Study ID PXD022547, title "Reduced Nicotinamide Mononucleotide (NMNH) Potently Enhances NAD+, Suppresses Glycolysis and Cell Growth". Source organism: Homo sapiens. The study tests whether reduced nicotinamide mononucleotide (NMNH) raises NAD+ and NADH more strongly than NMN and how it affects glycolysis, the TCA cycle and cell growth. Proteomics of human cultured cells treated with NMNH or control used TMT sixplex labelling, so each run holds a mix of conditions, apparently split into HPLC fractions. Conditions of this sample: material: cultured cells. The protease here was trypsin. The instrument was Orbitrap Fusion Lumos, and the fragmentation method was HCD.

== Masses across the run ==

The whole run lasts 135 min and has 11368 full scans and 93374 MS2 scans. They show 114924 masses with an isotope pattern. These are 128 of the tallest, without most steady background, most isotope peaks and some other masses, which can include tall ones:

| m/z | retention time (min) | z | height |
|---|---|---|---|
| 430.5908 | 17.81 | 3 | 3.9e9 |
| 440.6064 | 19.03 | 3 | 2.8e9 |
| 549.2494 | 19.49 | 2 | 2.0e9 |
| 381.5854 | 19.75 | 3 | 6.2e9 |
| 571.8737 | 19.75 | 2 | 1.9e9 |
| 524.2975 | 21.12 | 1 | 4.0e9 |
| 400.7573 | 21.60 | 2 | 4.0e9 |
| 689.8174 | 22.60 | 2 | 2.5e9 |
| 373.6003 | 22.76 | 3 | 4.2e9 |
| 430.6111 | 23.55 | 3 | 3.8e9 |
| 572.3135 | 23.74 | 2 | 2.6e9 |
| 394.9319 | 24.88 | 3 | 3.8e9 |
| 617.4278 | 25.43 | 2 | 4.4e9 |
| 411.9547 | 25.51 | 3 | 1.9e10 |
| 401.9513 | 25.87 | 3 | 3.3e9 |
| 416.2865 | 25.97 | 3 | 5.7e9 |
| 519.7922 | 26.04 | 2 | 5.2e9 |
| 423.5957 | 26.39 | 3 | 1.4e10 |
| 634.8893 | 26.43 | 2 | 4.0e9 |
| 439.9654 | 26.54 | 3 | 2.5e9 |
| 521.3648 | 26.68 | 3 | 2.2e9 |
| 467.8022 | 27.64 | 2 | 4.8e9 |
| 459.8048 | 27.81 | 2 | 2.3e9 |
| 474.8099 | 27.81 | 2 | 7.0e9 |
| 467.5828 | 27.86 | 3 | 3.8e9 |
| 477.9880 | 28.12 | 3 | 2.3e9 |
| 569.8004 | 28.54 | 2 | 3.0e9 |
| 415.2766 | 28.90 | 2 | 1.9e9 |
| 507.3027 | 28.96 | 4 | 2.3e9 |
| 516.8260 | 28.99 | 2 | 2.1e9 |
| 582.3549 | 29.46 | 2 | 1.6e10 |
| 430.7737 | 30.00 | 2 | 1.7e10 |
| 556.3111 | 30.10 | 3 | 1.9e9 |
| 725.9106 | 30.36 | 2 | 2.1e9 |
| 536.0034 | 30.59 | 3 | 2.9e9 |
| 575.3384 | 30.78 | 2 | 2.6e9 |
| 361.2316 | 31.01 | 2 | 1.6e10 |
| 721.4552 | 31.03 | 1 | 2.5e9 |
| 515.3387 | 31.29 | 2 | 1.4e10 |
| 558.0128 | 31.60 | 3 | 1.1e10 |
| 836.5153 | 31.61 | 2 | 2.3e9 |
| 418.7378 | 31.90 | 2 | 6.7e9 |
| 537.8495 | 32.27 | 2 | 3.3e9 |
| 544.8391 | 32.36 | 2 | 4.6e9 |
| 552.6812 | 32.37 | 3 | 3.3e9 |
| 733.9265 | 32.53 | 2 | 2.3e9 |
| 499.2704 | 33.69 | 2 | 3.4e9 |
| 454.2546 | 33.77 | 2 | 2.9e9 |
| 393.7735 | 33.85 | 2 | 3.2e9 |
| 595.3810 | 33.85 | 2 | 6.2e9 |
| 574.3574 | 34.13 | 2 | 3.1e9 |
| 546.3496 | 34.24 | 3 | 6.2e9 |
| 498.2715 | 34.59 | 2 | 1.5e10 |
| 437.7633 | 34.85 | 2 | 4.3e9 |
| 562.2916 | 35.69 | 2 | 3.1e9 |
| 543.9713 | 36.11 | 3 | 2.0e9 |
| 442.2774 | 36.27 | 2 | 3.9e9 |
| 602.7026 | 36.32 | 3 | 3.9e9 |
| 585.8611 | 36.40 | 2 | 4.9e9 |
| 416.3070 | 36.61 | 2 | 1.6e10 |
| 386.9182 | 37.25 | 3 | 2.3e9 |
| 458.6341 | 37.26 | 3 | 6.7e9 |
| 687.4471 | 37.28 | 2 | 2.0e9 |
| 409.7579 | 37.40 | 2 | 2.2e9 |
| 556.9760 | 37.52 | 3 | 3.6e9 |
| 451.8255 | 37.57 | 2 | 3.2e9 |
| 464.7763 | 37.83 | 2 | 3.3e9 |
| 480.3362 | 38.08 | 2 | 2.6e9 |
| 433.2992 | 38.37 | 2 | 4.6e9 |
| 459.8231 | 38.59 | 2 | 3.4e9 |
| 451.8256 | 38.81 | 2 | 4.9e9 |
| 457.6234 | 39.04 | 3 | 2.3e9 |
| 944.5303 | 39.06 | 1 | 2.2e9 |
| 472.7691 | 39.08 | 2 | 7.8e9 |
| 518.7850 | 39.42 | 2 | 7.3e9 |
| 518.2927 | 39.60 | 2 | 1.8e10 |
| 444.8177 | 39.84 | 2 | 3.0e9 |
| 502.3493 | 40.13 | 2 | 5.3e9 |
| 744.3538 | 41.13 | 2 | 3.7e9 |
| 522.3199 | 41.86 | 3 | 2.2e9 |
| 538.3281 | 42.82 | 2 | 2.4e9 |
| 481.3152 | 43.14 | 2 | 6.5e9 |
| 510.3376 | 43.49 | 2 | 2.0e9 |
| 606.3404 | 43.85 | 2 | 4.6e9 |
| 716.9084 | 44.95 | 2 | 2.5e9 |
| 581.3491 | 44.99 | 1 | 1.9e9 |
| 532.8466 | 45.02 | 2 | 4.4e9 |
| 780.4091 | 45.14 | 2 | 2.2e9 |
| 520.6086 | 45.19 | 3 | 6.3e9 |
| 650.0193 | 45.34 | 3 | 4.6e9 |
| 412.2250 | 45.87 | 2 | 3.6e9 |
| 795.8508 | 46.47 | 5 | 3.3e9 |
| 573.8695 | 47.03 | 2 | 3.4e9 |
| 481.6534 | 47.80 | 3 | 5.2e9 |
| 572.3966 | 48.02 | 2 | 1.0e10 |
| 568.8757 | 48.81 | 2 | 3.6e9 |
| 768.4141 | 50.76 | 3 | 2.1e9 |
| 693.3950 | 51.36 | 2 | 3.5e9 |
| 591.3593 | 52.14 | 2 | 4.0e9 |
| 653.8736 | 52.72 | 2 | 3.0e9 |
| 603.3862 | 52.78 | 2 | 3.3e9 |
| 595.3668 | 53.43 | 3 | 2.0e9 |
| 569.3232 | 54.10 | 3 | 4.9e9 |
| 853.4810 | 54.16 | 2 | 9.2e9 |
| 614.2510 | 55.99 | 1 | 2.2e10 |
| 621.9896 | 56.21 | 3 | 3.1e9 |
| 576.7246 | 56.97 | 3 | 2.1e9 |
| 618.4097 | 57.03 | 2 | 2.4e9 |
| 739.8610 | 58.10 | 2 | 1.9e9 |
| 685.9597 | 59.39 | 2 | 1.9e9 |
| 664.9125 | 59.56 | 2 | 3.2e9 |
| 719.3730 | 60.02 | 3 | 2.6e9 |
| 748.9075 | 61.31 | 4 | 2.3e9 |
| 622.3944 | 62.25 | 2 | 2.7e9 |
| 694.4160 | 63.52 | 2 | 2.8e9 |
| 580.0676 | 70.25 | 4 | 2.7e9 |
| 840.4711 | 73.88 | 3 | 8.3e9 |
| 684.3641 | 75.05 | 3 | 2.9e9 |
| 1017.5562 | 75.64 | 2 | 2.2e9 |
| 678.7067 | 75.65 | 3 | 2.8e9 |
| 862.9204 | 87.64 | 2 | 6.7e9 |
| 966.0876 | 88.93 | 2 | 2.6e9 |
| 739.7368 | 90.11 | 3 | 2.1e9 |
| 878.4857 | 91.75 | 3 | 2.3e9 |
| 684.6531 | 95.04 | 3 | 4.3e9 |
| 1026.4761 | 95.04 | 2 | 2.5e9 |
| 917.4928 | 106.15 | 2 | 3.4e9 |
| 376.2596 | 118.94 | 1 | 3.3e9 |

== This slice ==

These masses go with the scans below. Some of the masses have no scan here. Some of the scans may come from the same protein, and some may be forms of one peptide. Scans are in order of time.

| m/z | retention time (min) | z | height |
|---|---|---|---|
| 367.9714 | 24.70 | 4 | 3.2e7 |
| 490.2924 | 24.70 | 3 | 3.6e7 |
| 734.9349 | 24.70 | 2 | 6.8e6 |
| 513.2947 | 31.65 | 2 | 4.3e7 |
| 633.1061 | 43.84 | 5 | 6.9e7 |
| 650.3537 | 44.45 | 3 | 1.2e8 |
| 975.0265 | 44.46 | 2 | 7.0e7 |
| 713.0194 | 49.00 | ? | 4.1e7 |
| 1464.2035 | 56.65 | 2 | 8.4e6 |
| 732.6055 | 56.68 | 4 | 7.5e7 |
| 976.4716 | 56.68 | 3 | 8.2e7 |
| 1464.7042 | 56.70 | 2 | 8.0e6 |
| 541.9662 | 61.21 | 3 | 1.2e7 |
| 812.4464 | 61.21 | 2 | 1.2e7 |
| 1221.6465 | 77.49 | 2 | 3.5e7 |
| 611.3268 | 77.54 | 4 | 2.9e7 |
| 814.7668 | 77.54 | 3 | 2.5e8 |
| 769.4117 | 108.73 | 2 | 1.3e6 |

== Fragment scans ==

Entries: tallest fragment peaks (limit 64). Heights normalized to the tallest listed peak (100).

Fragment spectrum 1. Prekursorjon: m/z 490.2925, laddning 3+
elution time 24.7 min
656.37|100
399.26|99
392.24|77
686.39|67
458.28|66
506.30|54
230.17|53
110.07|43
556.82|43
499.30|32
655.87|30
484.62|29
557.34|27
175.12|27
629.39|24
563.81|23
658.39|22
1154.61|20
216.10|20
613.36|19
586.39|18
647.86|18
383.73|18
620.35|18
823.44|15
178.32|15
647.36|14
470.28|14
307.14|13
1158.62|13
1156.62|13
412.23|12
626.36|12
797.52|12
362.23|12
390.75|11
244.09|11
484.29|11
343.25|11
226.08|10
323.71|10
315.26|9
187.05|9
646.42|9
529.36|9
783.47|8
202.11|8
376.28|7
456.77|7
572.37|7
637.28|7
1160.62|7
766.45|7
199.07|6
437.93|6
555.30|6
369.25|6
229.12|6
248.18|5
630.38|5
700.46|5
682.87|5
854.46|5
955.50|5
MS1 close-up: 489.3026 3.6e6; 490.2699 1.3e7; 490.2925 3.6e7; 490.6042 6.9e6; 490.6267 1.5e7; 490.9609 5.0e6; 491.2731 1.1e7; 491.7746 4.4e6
Peptide: [TMT6plex]-IDVEHGGK[TMT6plex]R
Match probability: 99%
Protein: Sequestosome-1 (SQSTM1, Q13501)
Annotated peaks:
392.24: y_5^2+
686.39: b_4
458.28: b_2
506.30: y_7^2+
230.17: whole tag
110.07: imm(H)
484.62: p-17^3+
175.12: y_1
629.39: y_4-17
563.81: y_8^2+
383.73: y_5-17^2+
412.23: b_5^2+
484.29: p-18^3+
343.25: b_1
323.71: y_4^2+
315.26: a_1
646.42: y_4
529.36: a_3
783.47: y_5
456.77: y_6^2+
572.37: y_3-17
766.45: y_5-17
555.30: y_8-17^2+
229.12: VE internal

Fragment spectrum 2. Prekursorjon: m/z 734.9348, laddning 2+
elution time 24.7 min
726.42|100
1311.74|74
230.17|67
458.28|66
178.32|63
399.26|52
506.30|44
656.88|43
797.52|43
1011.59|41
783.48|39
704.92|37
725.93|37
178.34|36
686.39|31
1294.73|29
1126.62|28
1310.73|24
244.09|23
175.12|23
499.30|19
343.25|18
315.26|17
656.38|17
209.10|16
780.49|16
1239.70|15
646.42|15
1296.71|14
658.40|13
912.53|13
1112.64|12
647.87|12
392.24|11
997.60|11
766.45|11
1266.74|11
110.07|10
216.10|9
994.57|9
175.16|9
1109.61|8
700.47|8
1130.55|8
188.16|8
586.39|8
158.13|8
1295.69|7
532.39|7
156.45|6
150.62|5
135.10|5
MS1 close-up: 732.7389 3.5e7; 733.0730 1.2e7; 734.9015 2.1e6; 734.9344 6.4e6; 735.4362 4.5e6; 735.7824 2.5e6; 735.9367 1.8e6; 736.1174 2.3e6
The same neutral mass as scan 1, at another charge and at about the same time. Recurring here: scan 1's b_1, b_2, b_4, y_1, y_4, y_5, y_5^2+ and y_7^2+.
Peptide: [TMT6plex]-IDVEHGGK[TMT6plex]R
Match probability: 99%
Protein: Sequestosome-1 (SQSTM1, Q13501)
Annotated peaks:
726.42: p-17^2+
230.17: whole tag
458.28: b_2
506.30: y_7^2+
1011.59: y_7
783.48: y_5
725.93: p-18^2+
686.39: b_4
1294.73: b_8
1126.62: y_8
175.12: y_1
343.25: b_1
315.26: a_1
646.42: y_4
658.40: a_4
912.53: y_6
392.24: y_5^2+
766.45: y_5-17
110.07: imm(H)
994.57: y_7-17
1109.61: y_8-17
532.39: y_2

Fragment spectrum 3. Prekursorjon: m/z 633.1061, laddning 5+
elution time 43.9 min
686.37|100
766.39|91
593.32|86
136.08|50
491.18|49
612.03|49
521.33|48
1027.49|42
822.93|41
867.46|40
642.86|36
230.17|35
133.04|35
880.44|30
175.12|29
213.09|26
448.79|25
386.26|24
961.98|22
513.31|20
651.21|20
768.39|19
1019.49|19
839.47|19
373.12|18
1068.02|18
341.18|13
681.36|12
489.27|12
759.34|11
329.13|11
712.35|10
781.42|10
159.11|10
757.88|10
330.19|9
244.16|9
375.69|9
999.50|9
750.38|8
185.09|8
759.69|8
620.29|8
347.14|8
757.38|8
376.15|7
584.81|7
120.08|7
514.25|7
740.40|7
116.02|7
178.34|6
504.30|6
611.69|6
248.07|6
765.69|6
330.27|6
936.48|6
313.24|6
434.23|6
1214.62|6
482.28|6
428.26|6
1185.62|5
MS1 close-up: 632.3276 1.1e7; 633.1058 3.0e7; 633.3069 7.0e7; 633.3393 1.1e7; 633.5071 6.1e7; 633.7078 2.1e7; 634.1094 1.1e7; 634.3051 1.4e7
Peptide: YK[TMT6plex]C[Carbamidomethyl]SVC[Carbamidomethyl]PDYDLC[Carbamidomethyl]SVC[Carbamidomethyl]EGK[TMT6plex]GLHR
Match probability: 99%
Protein: Sequestosome-1 (SQSTM1, Q13501)
Annotated peaks:
686.37: y_10^2+
766.39: y_11^2+
593.32: y_8^2+
136.08: imm(Y)
491.18: PDYD internal
521.33: b_2
1027.49: b_6
822.93: y_12^2+
867.46: b_5
642.86: y_9^2+
230.17: whole tag
133.04: imm(C(cam))
880.44: y_13^2+
175.12: y_1
213.09: PD internal
448.79: y_6^2+
961.98: y_14^2+
513.31: y_7^2+
768.39: b_4
1019.49: y_15^2+
839.47: a_5
373.12: C[Carbamidomethyl]PD internal
1068.02: y_16^2+
341.18: b_3^2+
681.36: b_3
759.34: b_10^2+
329.13: C[Carbamidomethyl]SV-18 internal
712.35: y_16^3+
757.88: y_11-17^2+
375.69: b_4-18^2+
999.50: a_6
750.38: b_4-18
185.09: PD-28 internal
620.29: b_8^2+
347.14: C[Carbamidomethyl]SV internal
757.38: y_11-18^2+
376.15: PDY internal
584.81: y_8-17^2+
514.25: b_6^2+
740.40: a_4
504.30: b_2-17
248.07: C[Carbamidomethyl]S internal
765.69: y_17^3+
434.23: b_5^2+
482.28: y_4

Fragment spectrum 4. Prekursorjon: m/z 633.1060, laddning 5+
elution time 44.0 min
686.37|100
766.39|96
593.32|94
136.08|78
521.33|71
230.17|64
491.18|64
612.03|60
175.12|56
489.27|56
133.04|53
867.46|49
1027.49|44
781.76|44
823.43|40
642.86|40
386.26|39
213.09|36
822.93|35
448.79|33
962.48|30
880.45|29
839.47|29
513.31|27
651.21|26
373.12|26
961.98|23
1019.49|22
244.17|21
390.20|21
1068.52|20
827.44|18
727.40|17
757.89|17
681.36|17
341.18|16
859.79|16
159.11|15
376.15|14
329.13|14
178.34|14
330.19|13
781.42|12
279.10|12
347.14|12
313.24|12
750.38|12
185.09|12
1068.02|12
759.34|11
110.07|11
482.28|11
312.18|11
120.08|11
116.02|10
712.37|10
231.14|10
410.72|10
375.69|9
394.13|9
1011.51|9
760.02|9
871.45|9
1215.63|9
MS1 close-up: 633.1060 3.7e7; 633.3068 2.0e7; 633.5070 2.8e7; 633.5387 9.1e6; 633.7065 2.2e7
The same precursor as scan 3 and at about the same time. The peaks in common include that scan's y_9^2+, y_10^2+, y_11^2+, y_12^2+, y_13^2+, y_14^2+, y_15^2+ and y_16^2+.
Peptide: YK[TMT6plex]C[Carbamidomethyl]SVC[Carbamidomethyl]PDYDLC[Carbamidomethyl]SVC[Carbamidomethyl]EGK[TMT6plex]GLHR
Match probability: 99%
Protein: Sequestosome-1 (SQSTM1, Q13501)
Annotated peaks:
686.37: y_10^2+
766.39: y_11^2+
593.32: y_8^2+
136.08: imm(Y)
521.33: b_2
230.17: whole tag
491.18: PDYD internal
175.12: y_1
133.04: imm(C(cam))
867.46: b_5
1027.49: b_6
823.43: y_12^2+ isotope
642.86: y_9^2+
213.09: PD internal
822.93: y_12^2+
448.79: y_6^2+
962.48: y_14^2+ isotope
880.45: y_13^2+
839.47: a_5
513.31: y_7^2+
373.12: C[Carbamidomethyl]PD internal
961.98: y_14^2+
1019.49: y_15^2+
1068.52: y_16^2+ isotope
681.36: b_3
341.18: b_3^2+
376.15: PDY internal
329.13: C[Carbamidomethyl]SV-18 internal
279.10: DY internal
347.14: C[Carbamidomethyl]SV internal
750.38: b_4-18
185.09: PD-28 internal
1068.02: y_16^2+
759.34: b_10^2+
110.07: imm(H)
482.28: y_4
312.18: y_2
375.69: b_4-18^2+
394.13: DYD internal

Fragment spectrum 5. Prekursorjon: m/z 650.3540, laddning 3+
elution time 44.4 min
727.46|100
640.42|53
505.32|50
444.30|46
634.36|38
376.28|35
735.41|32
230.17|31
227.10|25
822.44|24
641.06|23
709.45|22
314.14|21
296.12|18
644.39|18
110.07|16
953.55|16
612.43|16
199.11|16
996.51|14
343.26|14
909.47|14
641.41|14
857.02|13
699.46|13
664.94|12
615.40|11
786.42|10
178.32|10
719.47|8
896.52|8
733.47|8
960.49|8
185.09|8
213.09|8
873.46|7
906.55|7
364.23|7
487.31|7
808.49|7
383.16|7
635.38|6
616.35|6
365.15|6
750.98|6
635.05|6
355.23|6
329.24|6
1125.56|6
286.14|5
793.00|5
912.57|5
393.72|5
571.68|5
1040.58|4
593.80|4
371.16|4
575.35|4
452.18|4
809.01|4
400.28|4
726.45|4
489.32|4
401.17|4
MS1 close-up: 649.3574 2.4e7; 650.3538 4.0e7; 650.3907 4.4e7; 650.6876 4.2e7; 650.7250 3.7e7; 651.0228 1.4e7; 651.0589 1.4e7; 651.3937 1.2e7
Peptide: [TMT6plex]-LTPVSPESSSTEEK[TMT6plex]
Match probability: 99%
Protein: Sequestosome-1 (SQSTM1, Q13501)
Annotated peaks:
727.46: b_5
640.42: b_4
505.32: y_2
444.30: b_2
634.36: y_3
376.28: y_1
735.41: y_4
230.17: whole tag
227.10: PE internal
822.44: y_5
709.45: b_5-18
314.14: SPE internal
296.12: SPE-18 internal
953.55: b_7
612.43: a_4
199.11: TP internal
996.51: y_7
343.26: b_1
909.47: y_6
699.46: a_5
185.09: SP internal
487.31: y_2-18
616.35: y_3-18
1125.56: y_8
1040.58: b_8
401.17: SPES internal

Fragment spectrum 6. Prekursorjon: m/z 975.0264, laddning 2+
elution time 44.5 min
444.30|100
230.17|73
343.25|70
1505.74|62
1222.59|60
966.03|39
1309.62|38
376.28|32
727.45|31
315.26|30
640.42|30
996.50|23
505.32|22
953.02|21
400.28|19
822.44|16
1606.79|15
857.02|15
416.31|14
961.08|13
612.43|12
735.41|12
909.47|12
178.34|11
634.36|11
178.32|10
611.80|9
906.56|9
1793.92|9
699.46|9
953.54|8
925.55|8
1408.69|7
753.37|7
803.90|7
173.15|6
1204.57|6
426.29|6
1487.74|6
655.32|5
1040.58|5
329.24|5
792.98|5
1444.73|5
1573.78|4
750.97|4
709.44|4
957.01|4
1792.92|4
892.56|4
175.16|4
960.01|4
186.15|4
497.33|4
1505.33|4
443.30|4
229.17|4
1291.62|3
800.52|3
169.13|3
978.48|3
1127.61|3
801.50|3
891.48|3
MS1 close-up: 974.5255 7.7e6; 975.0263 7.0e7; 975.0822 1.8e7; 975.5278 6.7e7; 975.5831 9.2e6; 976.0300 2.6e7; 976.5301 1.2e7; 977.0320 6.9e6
Same neutral mass as scan 5, in a different charge state and at about the same time. The peaks in common include scan 5's b_8, y_1, y_2, y_3, y_4, y_5, y_6 and y_7.
Peptide: [TMT6plex]-LTPVSPESSSTEEK[TMT6plex]
Match probability: 99%
Protein: Sequestosome-1 (SQSTM1, Q13501)
Annotated peaks:
444.30: b_2
230.17: whole tag
343.25: b_1
1505.74: y_12
1222.59: y_9
966.03: p-18^2+
1309.62: y_10
376.28: y_1
727.45: b_5
315.26: a_1
640.42: b_4
996.50: y_7
505.32: y_2
822.44: y_5
1606.79: y_13
416.31: a_2
612.43: a_4
735.41: y_4
909.47: y_6
634.36: y_3
611.80: y_9^2+
699.46: a_5
953.54: b_7
1408.69: y_11
753.37: y_12^2+
803.90: y_13^2+
1204.57: y_9-18
426.29: b_2-18
1487.74: y_12-18
655.32: y_10^2+
1040.58: b_8
1444.73: b_12
1573.78: b_13
709.44: b_5-18
1291.62: y_10-18
978.48: y_7-18
1127.61: b_9

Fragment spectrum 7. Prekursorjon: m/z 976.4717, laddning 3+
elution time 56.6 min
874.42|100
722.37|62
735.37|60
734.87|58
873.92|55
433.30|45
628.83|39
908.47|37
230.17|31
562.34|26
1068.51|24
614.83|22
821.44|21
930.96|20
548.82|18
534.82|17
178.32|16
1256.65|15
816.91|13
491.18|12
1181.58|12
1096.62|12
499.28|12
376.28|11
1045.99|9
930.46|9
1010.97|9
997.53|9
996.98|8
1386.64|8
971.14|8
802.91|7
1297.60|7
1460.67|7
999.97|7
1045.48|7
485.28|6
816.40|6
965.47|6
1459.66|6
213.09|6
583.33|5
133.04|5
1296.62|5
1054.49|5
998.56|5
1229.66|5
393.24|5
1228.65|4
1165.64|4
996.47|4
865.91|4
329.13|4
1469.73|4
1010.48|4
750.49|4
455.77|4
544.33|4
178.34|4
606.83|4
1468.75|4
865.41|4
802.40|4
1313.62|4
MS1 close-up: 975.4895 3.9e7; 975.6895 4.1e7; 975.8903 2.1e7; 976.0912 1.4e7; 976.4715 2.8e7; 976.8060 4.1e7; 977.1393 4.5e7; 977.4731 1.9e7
Peptide: [TMT6plex]-YK[TMT6plex]C[Carbamidomethyl]SVC[Carbamidomethyl]PDYDLC[Carbamidomethyl]SVC[Carbamidomethyl]EGK[TMT6plex]
Match probability: 99%
Protein: Sequestosome-1 (SQSTM1, Q13501)
Annotated peaks:
874.42: b_10^2+ isotope
722.37: y_4
735.37: b_8^2+ isotope
734.87: b_8^2+
873.92: b_10^2+
433.30: y_2
628.83: b_6^2+
908.47: y_6
230.17: whole tag
562.34: y_3
1068.51: y_7
821.44: y_5
548.82: b_5^2+
1256.65: b_6
491.18: PDYD internal
1181.58: y_8
1096.62: b_5
499.28: b_4^2+
376.28: y_1
930.46: b_11^2+
1045.48: b_13-17^2+
816.40: b_9^2+
213.09: PD internal
133.04: imm(C(cam))
1296.62: y_9
393.24: b_1
865.91: b_10-17^2+ isotope
1010.48: b_12^2+
750.49: b_2
455.77: b_3^2+
544.33: y_3-18
1468.75: b_8
865.41: b_10-17^2+

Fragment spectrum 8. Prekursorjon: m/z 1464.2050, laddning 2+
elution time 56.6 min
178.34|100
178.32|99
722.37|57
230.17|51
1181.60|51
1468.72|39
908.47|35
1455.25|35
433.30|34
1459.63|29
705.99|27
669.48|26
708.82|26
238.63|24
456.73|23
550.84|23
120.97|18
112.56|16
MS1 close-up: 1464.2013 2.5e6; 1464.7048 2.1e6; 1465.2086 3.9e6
The same neutral mass as scan 7, at another charge and at about the same time. The peaks in common include that scan's b_8, y_2, y_4, y_6 and y_8.
Peptide: [TMT6plex]-YK[TMT6plex]C[Carbamidomethyl]SVC[Carbamidomethyl]PDYDLC[Carbamidomethyl]SVC[Carbamidomethyl]EGK[TMT6plex]
Match probability: 90%
Protein: Sequestosome-1 (SQSTM1, Q13501)
Annotated peaks:
722.37: y_4
230.17: whole tag
1181.60: y_8
1468.72: b_8
908.47: y_6
433.30: y_2

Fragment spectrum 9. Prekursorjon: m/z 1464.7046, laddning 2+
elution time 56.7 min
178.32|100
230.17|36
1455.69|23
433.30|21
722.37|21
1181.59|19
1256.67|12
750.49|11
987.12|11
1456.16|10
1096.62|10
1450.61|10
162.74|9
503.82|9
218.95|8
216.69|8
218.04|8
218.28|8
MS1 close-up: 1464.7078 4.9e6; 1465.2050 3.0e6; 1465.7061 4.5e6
Peptide: [TMT6plex]-YK[TMT6plex]C[Carbamidomethyl]SVC[Carbamidomethyl]PDYDLC[Carbamidomethyl]SVC[Carbamidomethyl]EGK[TMT6plex] via the M+1 peak
Match probability: 90%
Protein: Sequestosome-1 (SQSTM1, Q13501)
Annotated peaks:
230.17: whole tag
1455.69: p-17^2+
433.30: y_2
722.37: y_4
1181.59: y_8
1256.67: b_6
750.49: b_2
1096.62: b_5

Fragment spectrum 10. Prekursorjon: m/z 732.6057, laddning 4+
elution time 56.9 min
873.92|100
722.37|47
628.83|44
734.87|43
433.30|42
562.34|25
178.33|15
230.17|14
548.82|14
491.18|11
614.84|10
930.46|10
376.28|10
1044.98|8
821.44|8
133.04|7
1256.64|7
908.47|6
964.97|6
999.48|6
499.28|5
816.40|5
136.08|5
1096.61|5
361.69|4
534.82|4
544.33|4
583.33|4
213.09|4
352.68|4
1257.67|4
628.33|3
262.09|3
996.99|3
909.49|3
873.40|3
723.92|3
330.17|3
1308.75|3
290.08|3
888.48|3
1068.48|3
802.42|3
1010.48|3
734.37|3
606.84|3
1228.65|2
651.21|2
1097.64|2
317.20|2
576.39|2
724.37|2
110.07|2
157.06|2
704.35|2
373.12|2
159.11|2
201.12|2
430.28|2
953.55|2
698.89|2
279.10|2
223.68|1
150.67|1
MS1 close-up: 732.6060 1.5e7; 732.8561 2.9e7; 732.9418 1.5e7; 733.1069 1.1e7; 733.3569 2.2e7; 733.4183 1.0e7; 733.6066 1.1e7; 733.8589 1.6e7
Same neutral mass as scan 7, at another charge and at about the same time. Shared peaks include scan 7's b_11^2+, b_12^2+, y_1, y_2, y_3, y_4, y_5 and y_6.
Peptide: [TMT6plex]-YK[TMT6plex]C[Carbamidomethyl]SVC[Carbamidomethyl]PDYDLC[Carbamidomethyl]SVC[Carbamidomethyl]EGK[TMT6plex]
Match probability: 99%
Protein: Sequestosome-1 (SQSTM1, Q13501)
Annotated peaks:
873.92: b_10^2+
722.37: y_4
628.83: b_6^2+
734.87: b_8^2+
433.30: y_2
562.34: y_3
230.17: whole tag
548.82: b_5^2+
491.18: PDYD internal
930.46: b_11^2+
376.28: y_1
1044.98: b_13-18^2+
821.44: y_5
133.04: imm(C(cam))
1256.64: b_6
908.47: y_6
499.28: b_4^2+
816.40: b_9^2+
136.08: imm(Y)
361.69: y_4^2+
544.33: y_3-18
213.09: PD internal
352.68: y_4-18^2+
262.09: C[Carbamidomethyl]E-28 internal
290.08: C[Carbamidomethyl]E internal
1010.48: b_12^2+
373.12: C[Carbamidomethyl]PD internal
279.10: DY internal

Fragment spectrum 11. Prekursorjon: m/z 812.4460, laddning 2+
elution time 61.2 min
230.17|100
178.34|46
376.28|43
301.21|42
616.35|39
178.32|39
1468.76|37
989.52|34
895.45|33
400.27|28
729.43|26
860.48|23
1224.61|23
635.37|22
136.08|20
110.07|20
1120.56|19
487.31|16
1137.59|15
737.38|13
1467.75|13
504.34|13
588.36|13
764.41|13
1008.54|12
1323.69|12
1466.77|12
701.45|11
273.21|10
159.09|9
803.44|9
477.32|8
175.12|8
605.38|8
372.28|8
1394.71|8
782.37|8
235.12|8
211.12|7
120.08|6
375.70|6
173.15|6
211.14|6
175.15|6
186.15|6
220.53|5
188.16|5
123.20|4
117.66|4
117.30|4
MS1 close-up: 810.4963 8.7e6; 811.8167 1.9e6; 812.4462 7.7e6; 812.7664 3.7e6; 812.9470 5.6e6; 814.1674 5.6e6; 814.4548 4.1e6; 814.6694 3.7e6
Peptide: [TMT6plex]-AVSEIMEMQK[TMT6plex]
Match probability: 99%
Protein: Isoform 4 of Inhibitor of nuclear factor kappa-B kinase-interacting protein (IKBIP, Q70UQ0-4)
Annotated peaks:
230.17: whole tag
376.28: y_1
301.21: b_1
616.35: b_4
989.52: b_7
895.45: y_5
400.27: b_2
729.43: b_5
860.48: b_6
1224.61: y_8
635.37: y_3
1120.56: b_8
487.31: b_3
1137.59: y_7
504.34: y_2
588.36: a_4
764.41: y_4
1008.54: y_6
1323.69: y_9
273.21: a_1
803.44: p-18^2+
372.28: a_2

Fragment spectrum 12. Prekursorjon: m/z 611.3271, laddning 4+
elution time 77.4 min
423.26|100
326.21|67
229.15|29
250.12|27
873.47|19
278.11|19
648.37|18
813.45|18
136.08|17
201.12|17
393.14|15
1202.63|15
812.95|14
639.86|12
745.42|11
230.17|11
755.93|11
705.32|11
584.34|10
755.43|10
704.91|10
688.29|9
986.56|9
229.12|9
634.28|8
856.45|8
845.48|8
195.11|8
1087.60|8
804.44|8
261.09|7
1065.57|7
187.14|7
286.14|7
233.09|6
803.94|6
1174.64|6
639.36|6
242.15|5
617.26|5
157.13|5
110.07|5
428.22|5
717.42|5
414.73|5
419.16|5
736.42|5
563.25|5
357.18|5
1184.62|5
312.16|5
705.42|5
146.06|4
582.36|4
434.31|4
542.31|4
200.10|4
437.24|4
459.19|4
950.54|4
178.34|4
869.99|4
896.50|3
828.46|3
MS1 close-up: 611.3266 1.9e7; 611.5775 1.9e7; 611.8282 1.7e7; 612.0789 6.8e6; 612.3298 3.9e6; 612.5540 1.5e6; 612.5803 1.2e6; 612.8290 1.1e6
Peptide: NYDIGAALDTIQYSK[TMT6plex]HPPPL
Match probability: 99%
Protein: Sequestosome-1 (SQSTM1, Q13501)
Annotated peaks:
423.26: y_4
326.21: y_3
229.15: y_2
250.12: a_2
278.11: b_2
648.37: y_9^2+
813.45: y_12^2+ isotope
136.08: imm(Y)
201.12: DI-28 internal
393.14: b_3
812.95: y_12^2+
639.86: y_9-17^2+
745.42: YSK[TMT6plex]H internal
230.17: whole tag
755.93: y_11^2+ isotope
705.32: b_7
584.34: y_8^2+
755.43: y_11^2+
704.91: y_10^2+
688.29: b_7-17
229.12: DI internal
634.28: b_6
195.11: PP internal
804.44: y_12-17^2+
261.09: b_2-17
286.14: DIG internal
803.94: y_12-18^2+
639.36: y_9-18^2+
242.15: IQ internal
617.26: b_6-17
110.07: imm(H)
736.42: QYSK[TMT6plex] internal
563.25: b_5
357.18: DIGA internal
582.36: SK[TMT6plex]H internal
542.31: y_12^3+
200.10: GAA internal
896.50: y_14-17^2+

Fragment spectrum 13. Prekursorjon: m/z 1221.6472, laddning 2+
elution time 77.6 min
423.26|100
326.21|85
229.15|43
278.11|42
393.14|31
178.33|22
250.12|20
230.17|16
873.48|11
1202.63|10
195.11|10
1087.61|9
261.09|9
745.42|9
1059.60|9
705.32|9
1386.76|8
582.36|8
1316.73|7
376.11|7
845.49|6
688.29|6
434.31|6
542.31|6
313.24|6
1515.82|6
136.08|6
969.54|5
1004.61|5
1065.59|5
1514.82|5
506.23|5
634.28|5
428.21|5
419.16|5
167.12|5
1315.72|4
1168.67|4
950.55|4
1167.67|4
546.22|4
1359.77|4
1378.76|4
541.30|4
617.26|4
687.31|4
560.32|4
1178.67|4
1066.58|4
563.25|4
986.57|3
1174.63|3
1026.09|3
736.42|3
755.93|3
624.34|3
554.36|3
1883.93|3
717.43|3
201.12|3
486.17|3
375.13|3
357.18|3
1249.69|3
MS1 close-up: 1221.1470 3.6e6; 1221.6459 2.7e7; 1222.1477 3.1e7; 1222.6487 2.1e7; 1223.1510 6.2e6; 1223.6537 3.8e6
The same neutral mass as scan 12, in a different charge state and at about the same time. Shared peaks include that scan's b_2, b_3, b_5, b_6, b_7, y_2, y_3 and y_4.
Peptide: NYDIGAALDTIQYSK[TMT6plex]HPPPL
Match probability: 99%
Protein: Sequestosome-1 (SQSTM1, Q13501)
Annotated peaks:
423.26: y_4
326.21: y_3
229.15: y_2
278.11: b_2
393.14: b_3
250.12: a_2
230.17: whole tag
195.11: PP internal
261.09: b_2-17
745.42: YSK[TMT6plex]H internal
705.32: b_7
582.36: SK[TMT6plex]H internal
376.11: b_3-17
688.29: b_7-17
136.08: imm(Y)
1004.61: y_7
506.23: b_4
634.28: b_6
167.12: PP-28 internal
1168.67: y_8 isotope
1167.67: y_8
546.22: b_5-17
617.26: b_6-17
687.31: b_7-18
560.32: y_5
563.25: b_5
375.13: b_3-18
357.18: DIGA internal

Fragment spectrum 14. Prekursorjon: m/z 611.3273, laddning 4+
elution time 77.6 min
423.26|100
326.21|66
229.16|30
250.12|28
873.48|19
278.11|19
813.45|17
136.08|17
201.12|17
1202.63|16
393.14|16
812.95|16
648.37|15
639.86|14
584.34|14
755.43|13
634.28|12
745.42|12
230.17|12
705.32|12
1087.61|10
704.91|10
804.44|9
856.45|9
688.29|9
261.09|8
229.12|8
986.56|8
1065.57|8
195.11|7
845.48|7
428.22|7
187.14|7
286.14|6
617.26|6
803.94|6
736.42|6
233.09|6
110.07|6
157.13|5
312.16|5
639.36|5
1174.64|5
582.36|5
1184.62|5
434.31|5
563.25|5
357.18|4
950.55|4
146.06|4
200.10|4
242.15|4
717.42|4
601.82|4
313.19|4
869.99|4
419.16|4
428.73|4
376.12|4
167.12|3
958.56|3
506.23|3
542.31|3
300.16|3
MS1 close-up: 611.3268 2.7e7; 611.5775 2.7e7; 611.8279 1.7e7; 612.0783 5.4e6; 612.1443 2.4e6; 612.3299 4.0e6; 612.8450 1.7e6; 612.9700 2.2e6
Same neutral mass as scan 13, in a different charge state and at about the same time. The peaks in common include scan 13's b_3, b_4, b_5, b_6, b_7, y_2, y_3 and y_4.
Peptide: NYDIGAALDTIQYSK[TMT6plex]HPPPL
Match probability: 99%
Protein: Sequestosome-1 (SQSTM1, Q13501)
Annotated peaks:
423.26: y_4
326.21: y_3
229.16: y_2
250.12: a_2
278.11: b_2
813.45: y_12^2+ isotope
136.08: imm(Y)
201.12: DI-28 internal
393.14: b_3
812.95: y_12^2+
648.37: y_9^2+
639.86: y_9-17^2+
584.34: y_8^2+
755.43: y_11^2+
634.28: b_6
745.42: YSK[TMT6plex]H internal
230.17: whole tag
705.32: b_7
704.91: y_10^2+
804.44: y_12-17^2+
688.29: b_7-17
261.09: b_2-17
229.12: DI internal
195.11: PP internal
286.14: DIG internal
617.26: b_6-17
803.94: y_12-18^2+
736.42: QYSK[TMT6plex] internal
110.07: imm(H)
639.36: y_9-18^2+
582.36: SK[TMT6plex]H internal
563.25: b_5
357.18: DIGA internal
200.10: GAA internal
242.15: IQ internal
313.19: IGAA internal
376.12: b_3-17
167.12: PP-28 internal
506.23: b_4
542.31: y_12^3+
300.16: ALD internal

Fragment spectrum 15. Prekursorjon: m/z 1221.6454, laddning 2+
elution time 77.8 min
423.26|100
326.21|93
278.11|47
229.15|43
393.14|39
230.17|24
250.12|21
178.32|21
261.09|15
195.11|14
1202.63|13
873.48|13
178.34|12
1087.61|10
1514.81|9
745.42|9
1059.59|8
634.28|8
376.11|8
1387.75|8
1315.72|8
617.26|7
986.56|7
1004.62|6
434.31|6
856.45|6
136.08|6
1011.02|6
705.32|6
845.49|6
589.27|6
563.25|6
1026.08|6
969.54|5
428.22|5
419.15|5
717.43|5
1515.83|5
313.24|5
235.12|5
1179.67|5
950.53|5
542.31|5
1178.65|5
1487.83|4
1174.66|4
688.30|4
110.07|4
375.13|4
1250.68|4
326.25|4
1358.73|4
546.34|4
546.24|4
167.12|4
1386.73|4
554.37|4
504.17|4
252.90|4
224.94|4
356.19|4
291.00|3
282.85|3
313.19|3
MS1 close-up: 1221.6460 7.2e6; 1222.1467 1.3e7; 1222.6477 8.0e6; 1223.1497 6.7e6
Same neutral mass as scan 12, at another charge and at about the same time. Recurring here: that scan's b_2, b_3, b_5, b_6, b_7, y_2, y_3 and y_4.
Peptide: NYDIGAALDTIQYSK[TMT6plex]HPPPL
Match probability: 90%
Protein: Sequestosome-1 (SQSTM1, Q13501)
Annotated peaks:
423.26: y_4
326.21: y_3
278.11: b_2
229.15: y_2
393.14: b_3
230.17: whole tag
250.12: a_2
261.09: b_2-17
195.11: PP internal
745.42: YSK[TMT6plex]H internal
634.28: b_6
376.11: b_3-17
617.26: b_6-17
1004.62: y_7
136.08: imm(Y)
705.32: b_7
563.25: b_5
235.12: HP internal
688.30: b_7-17
110.07: imm(H)
375.13: b_3-18
167.12: PP-28 internal

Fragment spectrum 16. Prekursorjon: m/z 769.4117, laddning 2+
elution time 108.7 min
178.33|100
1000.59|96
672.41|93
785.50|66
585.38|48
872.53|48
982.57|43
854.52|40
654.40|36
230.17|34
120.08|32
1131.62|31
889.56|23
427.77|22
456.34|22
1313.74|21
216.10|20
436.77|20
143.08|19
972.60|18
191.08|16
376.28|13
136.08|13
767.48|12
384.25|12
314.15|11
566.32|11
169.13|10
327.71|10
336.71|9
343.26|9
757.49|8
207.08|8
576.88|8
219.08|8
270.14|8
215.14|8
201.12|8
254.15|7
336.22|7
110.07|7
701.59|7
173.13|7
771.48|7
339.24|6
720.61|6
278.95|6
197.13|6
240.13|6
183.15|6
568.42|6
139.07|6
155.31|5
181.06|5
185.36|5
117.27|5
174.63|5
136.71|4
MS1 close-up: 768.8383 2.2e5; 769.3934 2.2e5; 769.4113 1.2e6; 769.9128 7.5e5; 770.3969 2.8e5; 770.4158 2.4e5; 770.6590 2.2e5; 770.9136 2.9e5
Peptide: [TMT6plex]-LIESLSQMLSMG
Match probability: 99%
Protein: Sequestosome-1 (SQSTM1, Q13501)
Annotated peaks:
1000.59: b_7
672.41: b_4
785.50: b_5
585.38: b_3
872.53: b_6
982.57: b_7-18
854.52: b_6-18
654.40: b_4-18
230.17: whole tag
1131.62: b_8
456.34: b_2
1313.74: b_10-18
216.10: SQ internal
972.60: a_7
191.08: SM-28 internal
767.48: b_5-18
343.26: b_1
207.08: y_2
219.08: SM internal
201.12: SL internal
173.13: SL-28 internal

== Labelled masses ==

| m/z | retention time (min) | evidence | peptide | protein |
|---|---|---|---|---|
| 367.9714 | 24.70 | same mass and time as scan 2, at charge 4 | [TMT6plex]-IDVEHGGK[TMT6plex]R | SQSTM1 |
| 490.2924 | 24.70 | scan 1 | [TMT6plex]-IDVEHGGK[TMT6plex]R | SQSTM1 |
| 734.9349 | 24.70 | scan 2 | [TMT6plex]-IDVEHGGK[TMT6plex]R | SQSTM1 |
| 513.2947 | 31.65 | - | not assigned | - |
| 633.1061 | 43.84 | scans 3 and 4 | YK[TMT6plex]C[Carbamidomethyl]SVC[Carbamidomethyl]PDYDLC[Carbamidomethyl]SVC[Carbamidomethyl]EGK[TMT6plex]GLHR | SQSTM1 |
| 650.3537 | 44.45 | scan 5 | [TMT6plex]-LTPVSPESSSTEEK[TMT6plex] | SQSTM1 |
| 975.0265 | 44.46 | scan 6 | [TMT6plex]-LTPVSPESSSTEEK[TMT6plex] | SQSTM1 |
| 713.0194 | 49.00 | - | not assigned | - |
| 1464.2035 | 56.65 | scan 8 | [TMT6plex]-YK[TMT6plex]C[Carbamidomethyl]SVC[Carbamidomethyl]PDYDLC[Carbamidomethyl]SVC[Carbamidomethyl]EGK[TMT6plex] | SQSTM1 |
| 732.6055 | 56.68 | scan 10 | [TMT6plex]-YK[TMT6plex]C[Carbamidomethyl]SVC[Carbamidomethyl]PDYDLC[Carbamidomethyl]SVC[Carbamidomethyl]EGK[TMT6plex] | SQSTM1 |
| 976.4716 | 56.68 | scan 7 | [TMT6plex]-YK[TMT6plex]C[Carbamidomethyl]SVC[Carbamidomethyl]PDYDLC[Carbamidomethyl]SVC[Carbamidomethyl]EGK[TMT6plex] | SQSTM1 |
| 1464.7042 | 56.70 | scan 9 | [TMT6plex]-YK[TMT6plex]C[Carbamidomethyl]SVC[Carbamidomethyl]PDYDLC[Carbamidomethyl]SVC[Carbamidomethyl]EGK[TMT6plex] via the M+1 peak | SQSTM1 |
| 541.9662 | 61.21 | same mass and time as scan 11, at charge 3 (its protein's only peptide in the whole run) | [TMT6plex]-AVSEIMEMQK[TMT6plex] | IKBIP (rests on one peptide) |
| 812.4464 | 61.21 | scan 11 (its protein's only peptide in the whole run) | [TMT6plex]-AVSEIMEMQK[TMT6plex] | IKBIP (rests on one peptide) |
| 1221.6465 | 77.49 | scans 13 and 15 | NYDIGAALDTIQYSK[TMT6plex]HPPPL | SQSTM1 |
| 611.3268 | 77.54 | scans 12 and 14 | NYDIGAALDTIQYSK[TMT6plex]HPPPL | SQSTM1 |
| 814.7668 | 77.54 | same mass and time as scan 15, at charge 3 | NYDIGAALDTIQYSK[TMT6plex]HPPPL | SQSTM1 |
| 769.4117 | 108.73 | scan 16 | [TMT6plex]-LIESLSQMLSMG | SQSTM1 |

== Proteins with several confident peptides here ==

- Scans 1, 2, 3, 4, 5, 6, 7, 8, 9, 10, 12, 13, 14, 15 and 16: 6 peptides of Sequestosome-1 (SQSTM1, Q13501). These scans cover residues 140-161, 257-265, 268-281, 394-405 and 421-440 of its 440 residues.